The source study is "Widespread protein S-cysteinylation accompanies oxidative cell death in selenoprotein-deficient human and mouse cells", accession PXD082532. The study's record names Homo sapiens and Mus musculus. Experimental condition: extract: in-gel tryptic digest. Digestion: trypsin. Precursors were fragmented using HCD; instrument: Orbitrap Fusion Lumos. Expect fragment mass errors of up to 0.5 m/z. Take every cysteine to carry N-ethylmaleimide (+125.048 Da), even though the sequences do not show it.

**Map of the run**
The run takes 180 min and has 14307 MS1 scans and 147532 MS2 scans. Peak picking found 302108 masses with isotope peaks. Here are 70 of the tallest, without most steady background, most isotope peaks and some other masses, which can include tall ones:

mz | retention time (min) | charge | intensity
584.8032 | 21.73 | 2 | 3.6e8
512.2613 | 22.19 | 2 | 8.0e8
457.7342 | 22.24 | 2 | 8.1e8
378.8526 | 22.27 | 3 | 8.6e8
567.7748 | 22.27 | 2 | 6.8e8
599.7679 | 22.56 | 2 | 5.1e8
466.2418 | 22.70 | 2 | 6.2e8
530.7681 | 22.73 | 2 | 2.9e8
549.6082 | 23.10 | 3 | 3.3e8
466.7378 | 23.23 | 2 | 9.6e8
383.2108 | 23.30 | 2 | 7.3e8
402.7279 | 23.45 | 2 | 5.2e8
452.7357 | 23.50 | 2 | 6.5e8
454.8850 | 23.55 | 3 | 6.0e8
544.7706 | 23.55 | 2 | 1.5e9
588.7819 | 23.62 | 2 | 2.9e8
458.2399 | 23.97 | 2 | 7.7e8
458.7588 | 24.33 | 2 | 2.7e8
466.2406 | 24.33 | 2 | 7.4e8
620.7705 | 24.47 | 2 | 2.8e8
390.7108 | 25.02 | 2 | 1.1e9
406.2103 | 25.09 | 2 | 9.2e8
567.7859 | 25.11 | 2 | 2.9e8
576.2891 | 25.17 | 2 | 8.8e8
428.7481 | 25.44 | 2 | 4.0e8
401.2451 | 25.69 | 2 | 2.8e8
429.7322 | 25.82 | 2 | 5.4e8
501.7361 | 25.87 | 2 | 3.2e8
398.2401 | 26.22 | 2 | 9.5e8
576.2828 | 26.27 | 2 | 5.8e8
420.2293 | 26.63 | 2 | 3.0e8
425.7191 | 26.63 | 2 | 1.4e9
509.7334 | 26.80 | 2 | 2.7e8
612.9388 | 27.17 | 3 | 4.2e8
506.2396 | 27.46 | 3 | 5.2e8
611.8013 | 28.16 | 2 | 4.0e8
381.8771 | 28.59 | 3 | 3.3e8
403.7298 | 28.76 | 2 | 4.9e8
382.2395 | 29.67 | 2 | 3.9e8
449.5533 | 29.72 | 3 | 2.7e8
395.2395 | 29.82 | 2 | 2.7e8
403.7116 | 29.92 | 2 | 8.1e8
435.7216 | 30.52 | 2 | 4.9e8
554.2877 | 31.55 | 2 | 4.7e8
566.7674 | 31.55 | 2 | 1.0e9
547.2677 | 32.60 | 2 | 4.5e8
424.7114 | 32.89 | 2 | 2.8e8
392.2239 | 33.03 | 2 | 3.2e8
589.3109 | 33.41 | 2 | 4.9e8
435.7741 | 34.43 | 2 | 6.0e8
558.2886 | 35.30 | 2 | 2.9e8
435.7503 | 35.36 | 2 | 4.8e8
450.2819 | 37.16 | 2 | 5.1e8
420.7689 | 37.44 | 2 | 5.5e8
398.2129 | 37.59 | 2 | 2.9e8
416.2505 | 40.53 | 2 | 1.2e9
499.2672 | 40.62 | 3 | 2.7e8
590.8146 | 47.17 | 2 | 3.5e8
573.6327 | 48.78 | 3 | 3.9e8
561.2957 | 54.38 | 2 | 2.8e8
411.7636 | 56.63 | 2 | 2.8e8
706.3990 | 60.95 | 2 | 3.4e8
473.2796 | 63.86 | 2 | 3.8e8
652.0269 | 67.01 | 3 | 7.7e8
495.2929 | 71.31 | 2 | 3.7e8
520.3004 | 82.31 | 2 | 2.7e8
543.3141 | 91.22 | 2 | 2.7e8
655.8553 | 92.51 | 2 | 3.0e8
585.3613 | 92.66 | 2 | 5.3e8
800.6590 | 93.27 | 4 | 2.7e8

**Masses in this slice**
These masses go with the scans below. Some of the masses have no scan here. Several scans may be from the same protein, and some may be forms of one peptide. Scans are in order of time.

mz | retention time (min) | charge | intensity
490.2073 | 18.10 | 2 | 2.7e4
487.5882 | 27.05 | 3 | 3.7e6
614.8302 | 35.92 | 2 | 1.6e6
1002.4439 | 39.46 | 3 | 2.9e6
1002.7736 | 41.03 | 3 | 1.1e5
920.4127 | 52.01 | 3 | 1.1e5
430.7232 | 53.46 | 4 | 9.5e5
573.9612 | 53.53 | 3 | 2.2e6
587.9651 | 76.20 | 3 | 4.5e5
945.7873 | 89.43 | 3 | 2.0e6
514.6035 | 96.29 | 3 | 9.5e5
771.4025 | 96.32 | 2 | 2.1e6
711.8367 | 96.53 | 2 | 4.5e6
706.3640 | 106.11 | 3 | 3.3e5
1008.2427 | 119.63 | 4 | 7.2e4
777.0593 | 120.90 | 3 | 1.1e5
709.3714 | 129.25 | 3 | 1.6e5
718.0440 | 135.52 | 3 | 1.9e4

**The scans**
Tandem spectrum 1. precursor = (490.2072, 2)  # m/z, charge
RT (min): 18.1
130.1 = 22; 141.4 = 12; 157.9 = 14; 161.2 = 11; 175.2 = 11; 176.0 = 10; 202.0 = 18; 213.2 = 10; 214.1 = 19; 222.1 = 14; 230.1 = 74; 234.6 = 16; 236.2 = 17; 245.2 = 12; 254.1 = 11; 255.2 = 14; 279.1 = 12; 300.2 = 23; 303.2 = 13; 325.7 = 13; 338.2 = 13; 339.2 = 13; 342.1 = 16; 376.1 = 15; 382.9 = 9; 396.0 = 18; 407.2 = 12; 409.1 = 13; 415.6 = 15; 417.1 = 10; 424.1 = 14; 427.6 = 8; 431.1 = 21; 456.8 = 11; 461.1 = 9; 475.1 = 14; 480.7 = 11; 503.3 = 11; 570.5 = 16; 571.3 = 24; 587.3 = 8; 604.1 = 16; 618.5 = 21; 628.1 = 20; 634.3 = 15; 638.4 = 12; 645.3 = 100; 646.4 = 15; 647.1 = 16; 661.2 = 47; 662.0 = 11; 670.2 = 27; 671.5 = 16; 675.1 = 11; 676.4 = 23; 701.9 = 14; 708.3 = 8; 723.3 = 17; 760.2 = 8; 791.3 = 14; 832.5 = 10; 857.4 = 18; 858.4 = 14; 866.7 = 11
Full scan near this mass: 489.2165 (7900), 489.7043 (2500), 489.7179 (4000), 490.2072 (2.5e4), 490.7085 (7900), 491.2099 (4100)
Best hit: unassigned

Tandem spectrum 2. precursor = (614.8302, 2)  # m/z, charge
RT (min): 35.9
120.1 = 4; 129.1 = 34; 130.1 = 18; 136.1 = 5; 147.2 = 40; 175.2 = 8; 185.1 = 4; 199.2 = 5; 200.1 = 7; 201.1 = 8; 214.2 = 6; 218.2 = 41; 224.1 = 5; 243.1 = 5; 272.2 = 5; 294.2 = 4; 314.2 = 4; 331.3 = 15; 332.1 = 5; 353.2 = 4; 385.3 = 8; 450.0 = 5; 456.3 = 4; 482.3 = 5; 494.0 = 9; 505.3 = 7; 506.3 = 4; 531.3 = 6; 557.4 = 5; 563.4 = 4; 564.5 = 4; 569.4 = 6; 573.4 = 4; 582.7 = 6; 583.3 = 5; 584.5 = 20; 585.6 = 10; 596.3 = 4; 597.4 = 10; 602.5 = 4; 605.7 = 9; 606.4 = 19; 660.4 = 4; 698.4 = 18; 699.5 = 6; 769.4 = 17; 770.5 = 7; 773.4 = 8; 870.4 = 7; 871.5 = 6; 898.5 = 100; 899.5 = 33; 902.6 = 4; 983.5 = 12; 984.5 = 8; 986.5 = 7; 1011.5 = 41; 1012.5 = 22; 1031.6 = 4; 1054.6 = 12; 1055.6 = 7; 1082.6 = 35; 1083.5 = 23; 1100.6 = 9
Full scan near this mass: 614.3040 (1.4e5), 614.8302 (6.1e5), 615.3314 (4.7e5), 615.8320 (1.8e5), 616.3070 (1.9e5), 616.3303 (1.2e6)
Best hit: KNDPKDEALAK
Conf.: 0.99
Peak assignments:
129.1 → y1-H2O
147.2 → y1
200.1 → y2-H2O
201.1 → y2-NH3
218.2 → y2
243.1 → b2
314.2 → y3-NH3
331.3 → y3
385.3 → y4-NH3
494.0 → y9 2+
531.3 → y5
583.3 → b5
605.7 → p-H2O 2+
698.4 → b6
699.5 → b6 isotope
870.4 → a8
898.5 → b8
899.5 → b8 isotope
986.5 → y9
1011.5 → b9
1012.5 → b9 isotope
1054.6 → a10
1082.6 → b10
1083.5 → b10 isotope
1100.6 → y10

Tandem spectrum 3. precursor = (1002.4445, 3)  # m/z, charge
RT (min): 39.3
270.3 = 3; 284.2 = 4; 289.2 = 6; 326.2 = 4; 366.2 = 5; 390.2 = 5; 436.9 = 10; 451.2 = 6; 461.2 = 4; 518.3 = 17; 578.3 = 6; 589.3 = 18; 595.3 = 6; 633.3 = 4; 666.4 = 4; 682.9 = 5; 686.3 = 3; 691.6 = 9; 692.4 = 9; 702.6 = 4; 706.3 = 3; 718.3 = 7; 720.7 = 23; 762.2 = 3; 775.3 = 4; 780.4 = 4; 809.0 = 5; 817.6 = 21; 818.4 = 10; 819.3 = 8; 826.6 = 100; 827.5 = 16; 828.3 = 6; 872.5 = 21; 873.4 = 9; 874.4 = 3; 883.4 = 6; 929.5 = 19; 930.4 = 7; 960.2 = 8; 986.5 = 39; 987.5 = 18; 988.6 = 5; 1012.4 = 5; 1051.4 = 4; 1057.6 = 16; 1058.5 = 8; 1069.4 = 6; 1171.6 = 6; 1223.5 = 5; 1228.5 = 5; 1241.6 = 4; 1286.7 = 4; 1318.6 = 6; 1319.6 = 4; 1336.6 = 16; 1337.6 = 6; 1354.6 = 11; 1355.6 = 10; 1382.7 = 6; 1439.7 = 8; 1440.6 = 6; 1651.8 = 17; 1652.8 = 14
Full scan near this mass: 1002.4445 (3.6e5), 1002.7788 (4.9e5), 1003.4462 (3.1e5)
Best hit: GTGGSTGDADGPGGPGIPDGPGGNAGGPGEAGATGGR
Conf.: 0.99
Peak assignments:
289.2 → y3
390.2 → y4
436.9 → y10 2+
518.3 → y6
589.3 → y7
633.3 → b8
686.3 → b9-H2O
718.3 → y8
720.7 → y18 2+
817.6 → y20-H2O 2+
826.6 → y20 2+
872.5 → y10
873.4 → y10 isotope
883.4 → y21 2+
929.5 → y11
930.4 → y11 isotope
960.2 → y23 2+
986.5 → y12
987.5 → y12 isotope
1012.4 → b13-H2O
1057.6 → y13
1058.5 → y13 isotope
1069.4 → b14-H2O
1171.6 → y14
1223.5 → b16-H2O
1228.5 → y15
1241.6 → b16
1336.6 → b17-H2O
1337.6 → b17-H2O isotope
1354.6 → b17
1355.6 → b17 isotope
1382.7 → y17
1439.7 → y18
1440.6 → y18 isotope
1651.8 → y20
1652.8 → y20 isotope

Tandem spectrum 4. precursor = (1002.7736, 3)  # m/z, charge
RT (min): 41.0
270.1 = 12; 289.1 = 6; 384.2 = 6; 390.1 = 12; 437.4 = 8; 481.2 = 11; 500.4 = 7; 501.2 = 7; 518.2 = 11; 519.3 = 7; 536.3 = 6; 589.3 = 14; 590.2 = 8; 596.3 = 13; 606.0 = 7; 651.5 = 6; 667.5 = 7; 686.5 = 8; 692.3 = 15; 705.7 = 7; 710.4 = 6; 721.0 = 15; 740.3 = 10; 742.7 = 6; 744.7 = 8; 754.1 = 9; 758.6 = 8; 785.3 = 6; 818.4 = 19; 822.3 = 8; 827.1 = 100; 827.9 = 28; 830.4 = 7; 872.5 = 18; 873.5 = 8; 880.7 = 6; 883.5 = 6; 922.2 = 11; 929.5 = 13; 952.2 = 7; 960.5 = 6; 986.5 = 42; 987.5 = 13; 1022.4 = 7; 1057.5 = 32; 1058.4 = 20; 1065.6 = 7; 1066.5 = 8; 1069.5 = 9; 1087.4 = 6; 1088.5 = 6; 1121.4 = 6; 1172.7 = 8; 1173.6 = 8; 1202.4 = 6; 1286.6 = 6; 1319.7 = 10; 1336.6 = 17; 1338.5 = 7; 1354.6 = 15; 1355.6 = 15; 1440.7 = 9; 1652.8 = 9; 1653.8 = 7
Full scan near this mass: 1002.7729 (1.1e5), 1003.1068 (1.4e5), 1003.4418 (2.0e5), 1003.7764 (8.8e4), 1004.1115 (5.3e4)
Relative to scan 3, this peptide measures about 0.99 Da heavier. Recurring here: scan 3's y10, y11, y12, y13, y18 2+, y20 2+, y21 2+ and y23 2+.
Best hit: GTGGSTGDADGPGGPGIPDGPGGN(+0.98)AGGPGEAGATGGR
Conf.: 0.85
Peak assignments:
289.1 → y3
390.1 → y4
518.2 → b7 or y6
589.3 → y7
692.3 → y17 2+
721.0 → y18 2+
818.4 → y20-NH3 2+ or y20-H2O 2+
827.1 → y20 2+
872.5 → y10
873.5 → y10 isotope
883.5 → y21 2+
929.5 → y11
960.5 → y23 2+
986.5 → y12
987.5 → y12 isotope
1057.5 → y13
1058.4 → y13 isotope
1066.5 → y26 2+
1069.5 → b14-H2O
1087.4 → b14
1286.6 → y16
1336.6 → b17-H2O
1354.6 → b17
1355.6 → b17 isotope
1440.7 → y18
1652.8 → y20
1653.8 → y20 isotope

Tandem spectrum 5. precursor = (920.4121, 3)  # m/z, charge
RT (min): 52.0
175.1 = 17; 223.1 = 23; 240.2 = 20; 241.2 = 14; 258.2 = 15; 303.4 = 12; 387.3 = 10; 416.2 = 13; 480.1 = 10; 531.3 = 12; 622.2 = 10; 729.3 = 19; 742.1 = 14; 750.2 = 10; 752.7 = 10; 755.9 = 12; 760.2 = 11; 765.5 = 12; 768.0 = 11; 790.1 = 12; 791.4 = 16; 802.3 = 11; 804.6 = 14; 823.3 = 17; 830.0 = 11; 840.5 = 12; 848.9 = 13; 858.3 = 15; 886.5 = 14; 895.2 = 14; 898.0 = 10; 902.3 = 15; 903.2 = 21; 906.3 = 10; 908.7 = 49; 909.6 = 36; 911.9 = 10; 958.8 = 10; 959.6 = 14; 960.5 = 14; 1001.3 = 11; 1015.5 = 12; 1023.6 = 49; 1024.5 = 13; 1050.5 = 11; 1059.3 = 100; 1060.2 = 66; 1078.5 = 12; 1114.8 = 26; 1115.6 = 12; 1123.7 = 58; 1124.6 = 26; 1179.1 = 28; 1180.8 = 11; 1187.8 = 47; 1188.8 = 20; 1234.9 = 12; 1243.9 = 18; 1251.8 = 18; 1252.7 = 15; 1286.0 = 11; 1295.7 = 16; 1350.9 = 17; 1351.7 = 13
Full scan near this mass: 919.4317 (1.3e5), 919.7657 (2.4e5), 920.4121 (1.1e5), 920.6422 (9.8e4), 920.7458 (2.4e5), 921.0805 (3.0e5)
Best hit: (+42.01)-QSQQEAEEEEREEEEEAQIIQR
Conf.: 0.80
Peak assignments:
175.1 → y1
240.2 → b2-H2O
258.2 → b2
303.4 → y2
416.2 → y3
765.5 → y12 2+
823.3 → b13 2+
830.0 → y13 2+
840.5 → y7-NH3
1023.6 → y16 2+
1059.3 → y17 2+
1123.7 → y18 2+
1187.8 → y19 2+
1251.8 → y20 2+

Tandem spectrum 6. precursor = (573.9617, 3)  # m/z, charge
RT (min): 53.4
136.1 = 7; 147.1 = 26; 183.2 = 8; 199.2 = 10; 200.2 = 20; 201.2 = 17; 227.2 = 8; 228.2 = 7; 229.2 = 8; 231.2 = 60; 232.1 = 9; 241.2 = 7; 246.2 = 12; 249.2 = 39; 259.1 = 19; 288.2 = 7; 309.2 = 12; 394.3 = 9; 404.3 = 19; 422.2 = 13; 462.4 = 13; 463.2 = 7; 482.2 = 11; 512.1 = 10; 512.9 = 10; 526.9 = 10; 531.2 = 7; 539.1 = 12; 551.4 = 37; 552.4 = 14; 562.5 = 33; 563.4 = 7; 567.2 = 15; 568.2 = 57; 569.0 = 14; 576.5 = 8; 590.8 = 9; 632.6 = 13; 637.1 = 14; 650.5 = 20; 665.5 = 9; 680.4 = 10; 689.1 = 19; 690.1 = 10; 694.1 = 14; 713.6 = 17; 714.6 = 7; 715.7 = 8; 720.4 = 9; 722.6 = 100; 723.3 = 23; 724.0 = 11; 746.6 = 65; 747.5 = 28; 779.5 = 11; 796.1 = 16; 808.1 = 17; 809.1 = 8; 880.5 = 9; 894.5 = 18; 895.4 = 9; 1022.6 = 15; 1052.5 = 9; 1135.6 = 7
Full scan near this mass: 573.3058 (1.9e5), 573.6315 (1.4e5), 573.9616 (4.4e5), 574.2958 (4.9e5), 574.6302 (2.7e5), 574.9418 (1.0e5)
Best hit: EFGGGHIKDEVFGTVK
Conf.: 0.99
Peak assignments:
147.1 → y1
229.2 → y2-NH3
246.2 → y2
249.2 → a2
259.1 → b2-H2O
404.3 → y4
462.4 → b9-H2O 2+
482.2 → y14 3+
512.1 → y9 2+
526.9 → b10-H2O 2+
531.2 → y15 3+
551.4 → y5
552.4 → y5 isotope
567.2 → b6-H2O
576.5 → b11-H2O 2+
637.1 → y11 2+
650.5 → y6
665.5 → y12 2+
680.4 → b7-H2O
694.1 → y13 2+
713.6 → y14-H2O 2+
722.6 → y14 2+
779.5 → y7
796.1 → y15 2+
894.5 → y8
895.4 → y8 isotope
1022.6 → y9
1052.5 → b10-H2O
1135.6 → y10

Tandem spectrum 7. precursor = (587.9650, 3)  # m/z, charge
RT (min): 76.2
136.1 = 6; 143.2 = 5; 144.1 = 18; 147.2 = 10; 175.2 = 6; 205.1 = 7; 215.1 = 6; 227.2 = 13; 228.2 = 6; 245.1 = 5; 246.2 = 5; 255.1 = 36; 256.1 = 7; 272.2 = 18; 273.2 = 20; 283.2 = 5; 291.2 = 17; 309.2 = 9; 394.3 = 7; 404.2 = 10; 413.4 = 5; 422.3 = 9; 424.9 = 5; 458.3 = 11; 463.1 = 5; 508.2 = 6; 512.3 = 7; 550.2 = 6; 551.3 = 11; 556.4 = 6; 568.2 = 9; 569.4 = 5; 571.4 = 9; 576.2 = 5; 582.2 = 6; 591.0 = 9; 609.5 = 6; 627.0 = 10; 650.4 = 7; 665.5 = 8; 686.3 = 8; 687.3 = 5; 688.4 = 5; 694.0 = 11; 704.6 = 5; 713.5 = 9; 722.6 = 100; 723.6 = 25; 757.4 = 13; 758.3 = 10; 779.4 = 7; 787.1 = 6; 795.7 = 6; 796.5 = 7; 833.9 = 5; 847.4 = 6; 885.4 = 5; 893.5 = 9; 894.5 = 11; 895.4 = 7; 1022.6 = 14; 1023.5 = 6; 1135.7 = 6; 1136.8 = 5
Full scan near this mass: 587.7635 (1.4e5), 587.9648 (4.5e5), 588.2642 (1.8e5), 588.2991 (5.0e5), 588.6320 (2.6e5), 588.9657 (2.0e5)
Relative to scan 6, this peptide measures about 42.01 Da heavier. The peaks in common include that scan's y6, y7, y8, y9, y10, y12 2+, y13 2+ and y14 2+.
Best hit: (+42.01)-EFGGGHIKDEVFGTVK
Conf.: 0.85
Peak assignments:
144.1 → a1
147.2 → y1
246.2 → y2
291.2 → a2
404.2 → y4
551.3 → y5
568.2 → y10 2+
650.4 → y6
665.5 → y12 2+
694.0 → y13 2+
713.5 → y14-H2O 2+
722.6 → y14 2+
779.4 → y7
894.5 → y8
895.4 → y8 isotope
1022.6 → y9
1023.5 → y9 isotope
1135.7 → y10
1136.8 → y10 isotope

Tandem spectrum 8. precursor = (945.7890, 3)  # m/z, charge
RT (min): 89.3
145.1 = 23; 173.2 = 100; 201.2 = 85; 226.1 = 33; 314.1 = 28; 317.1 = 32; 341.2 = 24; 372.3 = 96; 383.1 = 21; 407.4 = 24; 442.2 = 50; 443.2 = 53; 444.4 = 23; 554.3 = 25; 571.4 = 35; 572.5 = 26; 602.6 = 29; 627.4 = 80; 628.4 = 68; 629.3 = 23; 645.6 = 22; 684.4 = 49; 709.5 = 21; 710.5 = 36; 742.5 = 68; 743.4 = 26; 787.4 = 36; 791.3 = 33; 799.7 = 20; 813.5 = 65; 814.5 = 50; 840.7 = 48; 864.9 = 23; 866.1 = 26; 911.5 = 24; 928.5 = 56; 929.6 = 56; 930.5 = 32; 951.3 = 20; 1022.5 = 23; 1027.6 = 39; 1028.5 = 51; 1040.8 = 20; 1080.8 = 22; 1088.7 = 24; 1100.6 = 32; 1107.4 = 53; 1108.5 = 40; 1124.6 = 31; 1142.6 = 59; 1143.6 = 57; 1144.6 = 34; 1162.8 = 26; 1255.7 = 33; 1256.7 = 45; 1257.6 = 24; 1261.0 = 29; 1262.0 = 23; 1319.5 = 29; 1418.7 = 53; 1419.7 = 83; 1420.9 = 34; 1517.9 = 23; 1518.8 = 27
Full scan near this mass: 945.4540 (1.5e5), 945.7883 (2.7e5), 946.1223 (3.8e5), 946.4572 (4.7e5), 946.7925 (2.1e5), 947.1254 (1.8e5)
Best hit: unassigned

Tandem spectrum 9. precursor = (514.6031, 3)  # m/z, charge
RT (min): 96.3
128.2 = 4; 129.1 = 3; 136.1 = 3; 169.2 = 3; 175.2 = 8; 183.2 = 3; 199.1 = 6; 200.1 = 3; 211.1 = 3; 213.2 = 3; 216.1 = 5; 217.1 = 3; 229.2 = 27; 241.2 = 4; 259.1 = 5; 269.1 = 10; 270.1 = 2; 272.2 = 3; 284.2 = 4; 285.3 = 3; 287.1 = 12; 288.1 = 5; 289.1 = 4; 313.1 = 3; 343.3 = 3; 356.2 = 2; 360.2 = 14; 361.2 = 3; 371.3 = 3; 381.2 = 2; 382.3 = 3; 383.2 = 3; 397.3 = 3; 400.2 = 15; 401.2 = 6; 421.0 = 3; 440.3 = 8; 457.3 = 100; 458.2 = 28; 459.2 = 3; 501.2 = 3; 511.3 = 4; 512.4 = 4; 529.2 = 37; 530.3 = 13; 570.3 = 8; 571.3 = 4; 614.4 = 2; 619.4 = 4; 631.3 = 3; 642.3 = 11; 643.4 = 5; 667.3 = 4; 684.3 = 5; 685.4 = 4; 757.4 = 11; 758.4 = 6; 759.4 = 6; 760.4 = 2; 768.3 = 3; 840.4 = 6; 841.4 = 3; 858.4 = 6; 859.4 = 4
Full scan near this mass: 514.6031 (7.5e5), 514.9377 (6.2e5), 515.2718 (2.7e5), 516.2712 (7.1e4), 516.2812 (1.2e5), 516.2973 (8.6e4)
Best hit: (+42.01)-PFLELDTNLPANR
Conf.: 0.99
Peak assignments:
175.2 → y1
229.2 → y4 2+
259.1 → a2
269.1 → b2-H2O
272.2 → y2-NH3
287.1 → b2
360.2 → y3
361.2 → y3 isotope
382.3 → b3-H2O
400.2 → b3
440.3 → y4-NH3
457.3 → y4
458.2 → y4 isotope
529.2 → b4
530.3 → b4 isotope
570.3 → y5
642.3 → b5
643.4 → b5 isotope
757.4 → b6
758.4 → b6 isotope
840.4 → b7-H2O
841.4 → b7-H2O isotope
858.4 → b7
859.4 → b7 isotope

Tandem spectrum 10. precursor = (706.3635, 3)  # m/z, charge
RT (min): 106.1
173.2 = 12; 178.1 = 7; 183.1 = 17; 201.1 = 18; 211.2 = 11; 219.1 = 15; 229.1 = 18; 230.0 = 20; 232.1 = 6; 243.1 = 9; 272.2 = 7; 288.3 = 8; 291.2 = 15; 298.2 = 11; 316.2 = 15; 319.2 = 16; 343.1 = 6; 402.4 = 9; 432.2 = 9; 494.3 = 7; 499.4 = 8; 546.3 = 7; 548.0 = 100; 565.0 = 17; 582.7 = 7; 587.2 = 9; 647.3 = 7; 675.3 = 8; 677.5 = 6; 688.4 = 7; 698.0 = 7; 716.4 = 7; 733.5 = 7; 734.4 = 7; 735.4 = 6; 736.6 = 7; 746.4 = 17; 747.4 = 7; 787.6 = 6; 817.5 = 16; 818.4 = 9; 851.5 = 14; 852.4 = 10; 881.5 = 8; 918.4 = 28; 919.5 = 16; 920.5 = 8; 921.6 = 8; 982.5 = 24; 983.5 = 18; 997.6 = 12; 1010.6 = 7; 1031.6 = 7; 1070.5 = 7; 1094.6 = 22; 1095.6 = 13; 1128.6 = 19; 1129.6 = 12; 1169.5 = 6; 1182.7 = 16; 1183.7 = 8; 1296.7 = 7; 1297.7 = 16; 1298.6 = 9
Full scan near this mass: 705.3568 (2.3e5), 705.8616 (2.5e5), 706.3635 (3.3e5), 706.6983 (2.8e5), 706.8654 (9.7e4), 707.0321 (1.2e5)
Best hit: (+42.01)-YLLSQSSPAPLTAAEEELR
Conf.: 0.85
Peak assignments:
178.1 → a1
288.3 → y2
291.2 → a2
319.2 → b2
432.2 → b3
546.3 → y4
565.0 → y10 2+
647.3 → b5
675.3 → y5
677.5 → b13-H2O 2+
716.4 → b6-H2O
734.4 → b6
746.4 → y6
747.4 → y6 isotope
817.5 → y7
818.4 → y7 isotope
918.4 → y8 or b8
1031.6 → y9
1128.6 → y10
1129.6 → y10 isotope
1296.7 → y12

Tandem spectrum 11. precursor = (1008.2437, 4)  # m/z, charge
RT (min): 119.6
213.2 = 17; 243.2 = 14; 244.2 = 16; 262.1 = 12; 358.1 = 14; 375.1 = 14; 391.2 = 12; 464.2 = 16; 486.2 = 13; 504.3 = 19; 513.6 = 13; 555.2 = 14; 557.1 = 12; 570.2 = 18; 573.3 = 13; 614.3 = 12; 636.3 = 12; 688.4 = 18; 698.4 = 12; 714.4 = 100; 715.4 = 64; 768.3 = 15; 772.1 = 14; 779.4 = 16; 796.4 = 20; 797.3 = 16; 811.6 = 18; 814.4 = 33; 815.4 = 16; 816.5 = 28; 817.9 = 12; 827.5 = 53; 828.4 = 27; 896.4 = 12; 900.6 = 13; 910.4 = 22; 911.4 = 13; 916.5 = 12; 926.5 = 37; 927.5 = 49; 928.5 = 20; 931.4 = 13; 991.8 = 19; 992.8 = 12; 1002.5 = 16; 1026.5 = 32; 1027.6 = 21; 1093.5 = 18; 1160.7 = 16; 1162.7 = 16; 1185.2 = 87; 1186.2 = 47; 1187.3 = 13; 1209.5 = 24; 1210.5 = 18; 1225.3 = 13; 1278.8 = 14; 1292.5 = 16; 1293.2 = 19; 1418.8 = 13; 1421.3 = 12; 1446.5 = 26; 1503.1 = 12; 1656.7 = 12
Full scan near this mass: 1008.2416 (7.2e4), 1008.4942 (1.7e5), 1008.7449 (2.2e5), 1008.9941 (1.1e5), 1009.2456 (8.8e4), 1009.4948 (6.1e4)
Best hit: ISIENEQLVIGSYSQPSDSWDKDYDSFVLPLLEDK
Conf.: 0.90
Peak assignments:
244.2 → y2-H2O
262.1 → y2
391.2 → y3
486.2 → y4-H2O
504.3 → y4
714.4 → y6
796.4 → b7-H2O
814.4 → b7
815.4 → b7 isotope
827.5 → y7
828.4 → y7 isotope
910.4 → b8-NH3
911.4 → b8-NH3 isotope
916.5 → y23 3+
926.5 → y8
927.5 → b8
928.5 → b8 isotope
1026.5 → b9
1027.6 → b9 isotope
1160.7 → y10
1185.2 → y20 2+
1292.5 → y22 2+
1418.8 → a13
1446.5 → y25 2+
1503.1 → y26 2+

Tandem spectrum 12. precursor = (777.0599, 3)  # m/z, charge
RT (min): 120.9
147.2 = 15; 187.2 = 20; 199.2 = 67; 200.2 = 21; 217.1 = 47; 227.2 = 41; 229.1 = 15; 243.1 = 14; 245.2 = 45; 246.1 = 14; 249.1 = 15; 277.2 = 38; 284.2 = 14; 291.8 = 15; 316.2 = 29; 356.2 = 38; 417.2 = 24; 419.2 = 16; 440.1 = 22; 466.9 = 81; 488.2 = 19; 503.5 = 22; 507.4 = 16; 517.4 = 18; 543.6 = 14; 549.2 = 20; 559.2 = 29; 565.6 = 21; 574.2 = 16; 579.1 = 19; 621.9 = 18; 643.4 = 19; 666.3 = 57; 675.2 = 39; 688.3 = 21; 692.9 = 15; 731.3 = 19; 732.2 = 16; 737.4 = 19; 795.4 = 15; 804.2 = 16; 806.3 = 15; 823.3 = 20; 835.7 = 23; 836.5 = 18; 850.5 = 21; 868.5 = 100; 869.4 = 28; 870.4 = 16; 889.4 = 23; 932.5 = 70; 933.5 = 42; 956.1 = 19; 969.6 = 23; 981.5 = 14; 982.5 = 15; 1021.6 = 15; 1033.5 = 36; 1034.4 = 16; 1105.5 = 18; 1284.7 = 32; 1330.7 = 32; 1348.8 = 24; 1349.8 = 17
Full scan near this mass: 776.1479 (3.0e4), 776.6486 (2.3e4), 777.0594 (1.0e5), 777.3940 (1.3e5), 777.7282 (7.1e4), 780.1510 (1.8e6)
Best hit: LLEFYLAMPFATPM(+15.99)EAELAR
Conf.: 0.99
Peak assignments:
199.2 → a2
227.2 → b2
229.1 → y2-NH3
356.2 → b3
466.9 → y8 2+
488.2 → y4
517.4 → y9 2+
559.2 → y5
666.3 → b5
675.2 → y12 2+
688.3 → y6
850.5 → b7
932.5 → y8
933.5 → y8 isotope
981.5 → b8
1033.5 → y9
1034.4 → y9 isotope
1348.8 → y12
1349.8 → y12 isotope

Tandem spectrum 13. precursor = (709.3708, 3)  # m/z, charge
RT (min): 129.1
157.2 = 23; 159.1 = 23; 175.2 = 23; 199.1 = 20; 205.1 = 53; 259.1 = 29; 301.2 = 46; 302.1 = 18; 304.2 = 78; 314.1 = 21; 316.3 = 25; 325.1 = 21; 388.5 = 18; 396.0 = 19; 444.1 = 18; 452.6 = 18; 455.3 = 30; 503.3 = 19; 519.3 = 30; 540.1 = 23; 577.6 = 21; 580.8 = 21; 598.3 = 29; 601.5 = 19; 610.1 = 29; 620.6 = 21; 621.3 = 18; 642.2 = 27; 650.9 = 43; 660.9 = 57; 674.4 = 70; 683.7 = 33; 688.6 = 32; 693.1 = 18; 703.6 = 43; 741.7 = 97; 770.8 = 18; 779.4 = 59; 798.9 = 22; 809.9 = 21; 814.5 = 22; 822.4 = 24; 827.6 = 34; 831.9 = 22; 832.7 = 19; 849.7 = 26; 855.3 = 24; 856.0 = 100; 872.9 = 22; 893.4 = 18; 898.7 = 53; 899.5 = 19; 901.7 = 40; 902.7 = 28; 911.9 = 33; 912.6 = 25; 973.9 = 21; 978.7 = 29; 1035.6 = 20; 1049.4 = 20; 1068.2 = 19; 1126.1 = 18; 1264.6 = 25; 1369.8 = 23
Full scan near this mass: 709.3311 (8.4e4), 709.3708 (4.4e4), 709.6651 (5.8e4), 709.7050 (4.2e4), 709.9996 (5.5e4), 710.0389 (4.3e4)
Best hit: FGVICLEDLIHEIAFPGK
Conf.: 0.99
Peak assignments:
205.1 → b2
301.2 → y3
304.2 → b3
519.3 → y5
620.6 → y11 2+
674.4 → b11-H2O 2+
683.7 → b11 2+
703.6 → p-H2O 3+
741.7 → y13 2+
898.7 → y8
899.5 → y8 isotope
911.9 → y15 2+

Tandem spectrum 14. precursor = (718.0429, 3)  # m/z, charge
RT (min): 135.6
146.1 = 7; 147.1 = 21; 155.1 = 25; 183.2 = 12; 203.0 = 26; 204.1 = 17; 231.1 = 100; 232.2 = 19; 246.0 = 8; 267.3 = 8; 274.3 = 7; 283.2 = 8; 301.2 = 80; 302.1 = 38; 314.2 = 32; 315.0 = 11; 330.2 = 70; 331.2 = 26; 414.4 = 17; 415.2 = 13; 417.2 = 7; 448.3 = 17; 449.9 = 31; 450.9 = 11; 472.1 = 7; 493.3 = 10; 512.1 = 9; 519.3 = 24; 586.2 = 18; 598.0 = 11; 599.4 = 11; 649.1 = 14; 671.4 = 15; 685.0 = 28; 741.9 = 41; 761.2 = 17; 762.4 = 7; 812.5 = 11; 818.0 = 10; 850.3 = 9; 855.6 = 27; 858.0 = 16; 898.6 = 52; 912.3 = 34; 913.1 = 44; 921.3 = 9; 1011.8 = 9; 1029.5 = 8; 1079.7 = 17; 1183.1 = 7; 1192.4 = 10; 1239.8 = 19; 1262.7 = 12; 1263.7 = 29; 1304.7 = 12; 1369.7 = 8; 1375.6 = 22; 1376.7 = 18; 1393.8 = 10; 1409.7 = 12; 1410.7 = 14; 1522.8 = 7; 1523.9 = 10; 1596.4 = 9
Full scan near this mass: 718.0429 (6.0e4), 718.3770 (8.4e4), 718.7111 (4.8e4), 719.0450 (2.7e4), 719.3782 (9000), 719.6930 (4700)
Compared with scan 13, this peptide measures about 26.02 Da heavier. The peaks in common include that scan's y3, y5, y8, y13 2+ and y15 2+. Shifted by that mass: that scan's b2 to 231.1, b3 to 330.2.
Best hit: (+26.02)-FGVICLEDLIHEIAFPGK
Conf.: 0.85
Peak assignments:
146.1 → a1
147.1 → y1
203.0 → a2
204.1 → y2
231.1 → b2
283.2 → y3-H2O
301.2 → y3
330.2 → b3
448.3 → y4
449.9 → y8 2+
519.3 → y5
671.4 → b5
685.0 → y12 2+
741.9 → y13 2+
761.2 → b12 2+
855.6 → y14 2+
898.6 → y8
912.3 → y15 2+
1239.8 → y11

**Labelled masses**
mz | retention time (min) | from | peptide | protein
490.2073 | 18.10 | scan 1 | not assigned | -
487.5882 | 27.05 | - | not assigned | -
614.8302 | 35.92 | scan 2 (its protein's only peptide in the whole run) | KNDPKDEALAK | Myo15b (rests on one peptide)
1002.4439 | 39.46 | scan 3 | GTGGSTGDADGPGGPGIPDGPGGNAGGPGEAGATGGR | CTAG1A (or a close relative)
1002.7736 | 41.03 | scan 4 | GTGGSTGDADGPGGPGIPDGPGGN(+0.98)AGGPGEAGATGGR | CTAG1A (or a close relative)
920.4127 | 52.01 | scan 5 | (+42.01)-QSQQEAEEEEREEEEEAQIIQR (uncertain) | UTP3, if the peptide is right
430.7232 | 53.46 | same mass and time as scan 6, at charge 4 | EFGGGHIKDEVFGTVK | TWF1
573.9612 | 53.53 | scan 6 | EFGGGHIKDEVFGTVK | TWF1
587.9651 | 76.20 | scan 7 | (+42.01)-EFGGGHIKDEVFGTVK | TWF1
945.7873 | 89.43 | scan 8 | not assigned | -
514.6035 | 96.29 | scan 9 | (+42.01)-PFLELDTNLPANR | DDT (or a close relative)
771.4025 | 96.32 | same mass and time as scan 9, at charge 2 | (+42.01)-PFLELDTNLPANR | DDT (or a close relative)
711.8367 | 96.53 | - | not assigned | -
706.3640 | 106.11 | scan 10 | (+42.01)-YLLSQSSPAPLTAAEEELR | TWF1
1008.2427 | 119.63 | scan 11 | ISIENEQLVIGSYSQPSDSWDKDYDSFVLPLLEDK | TWF1
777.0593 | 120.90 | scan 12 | LLEFYLAMPFATPM(+15.99)EAELAR | CTAG1A
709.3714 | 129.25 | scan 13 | FGVICLEDLIHEIAFPGK | RPL7L1
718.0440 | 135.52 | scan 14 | (+26.02)-FGVICLEDLIHEIAFPGK | RPL7L1

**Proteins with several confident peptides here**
- Scans 3, 4 and 12: 2 peptides of Cancer/testis antigen 1 (CTAG1A, P78358, Homo sapiens). These scans cover residues 7-43 and 87-106 of its 180 residues. 1 of the peptides could also come from a close relative.
- Scans 6, 7, 10 and 11: 3 peptides of Twinfilin-1 (TWF1, Q12792, Homo sapiens). These scans cover residues 30-64, 111-126 and 137-155 of its 350 residues.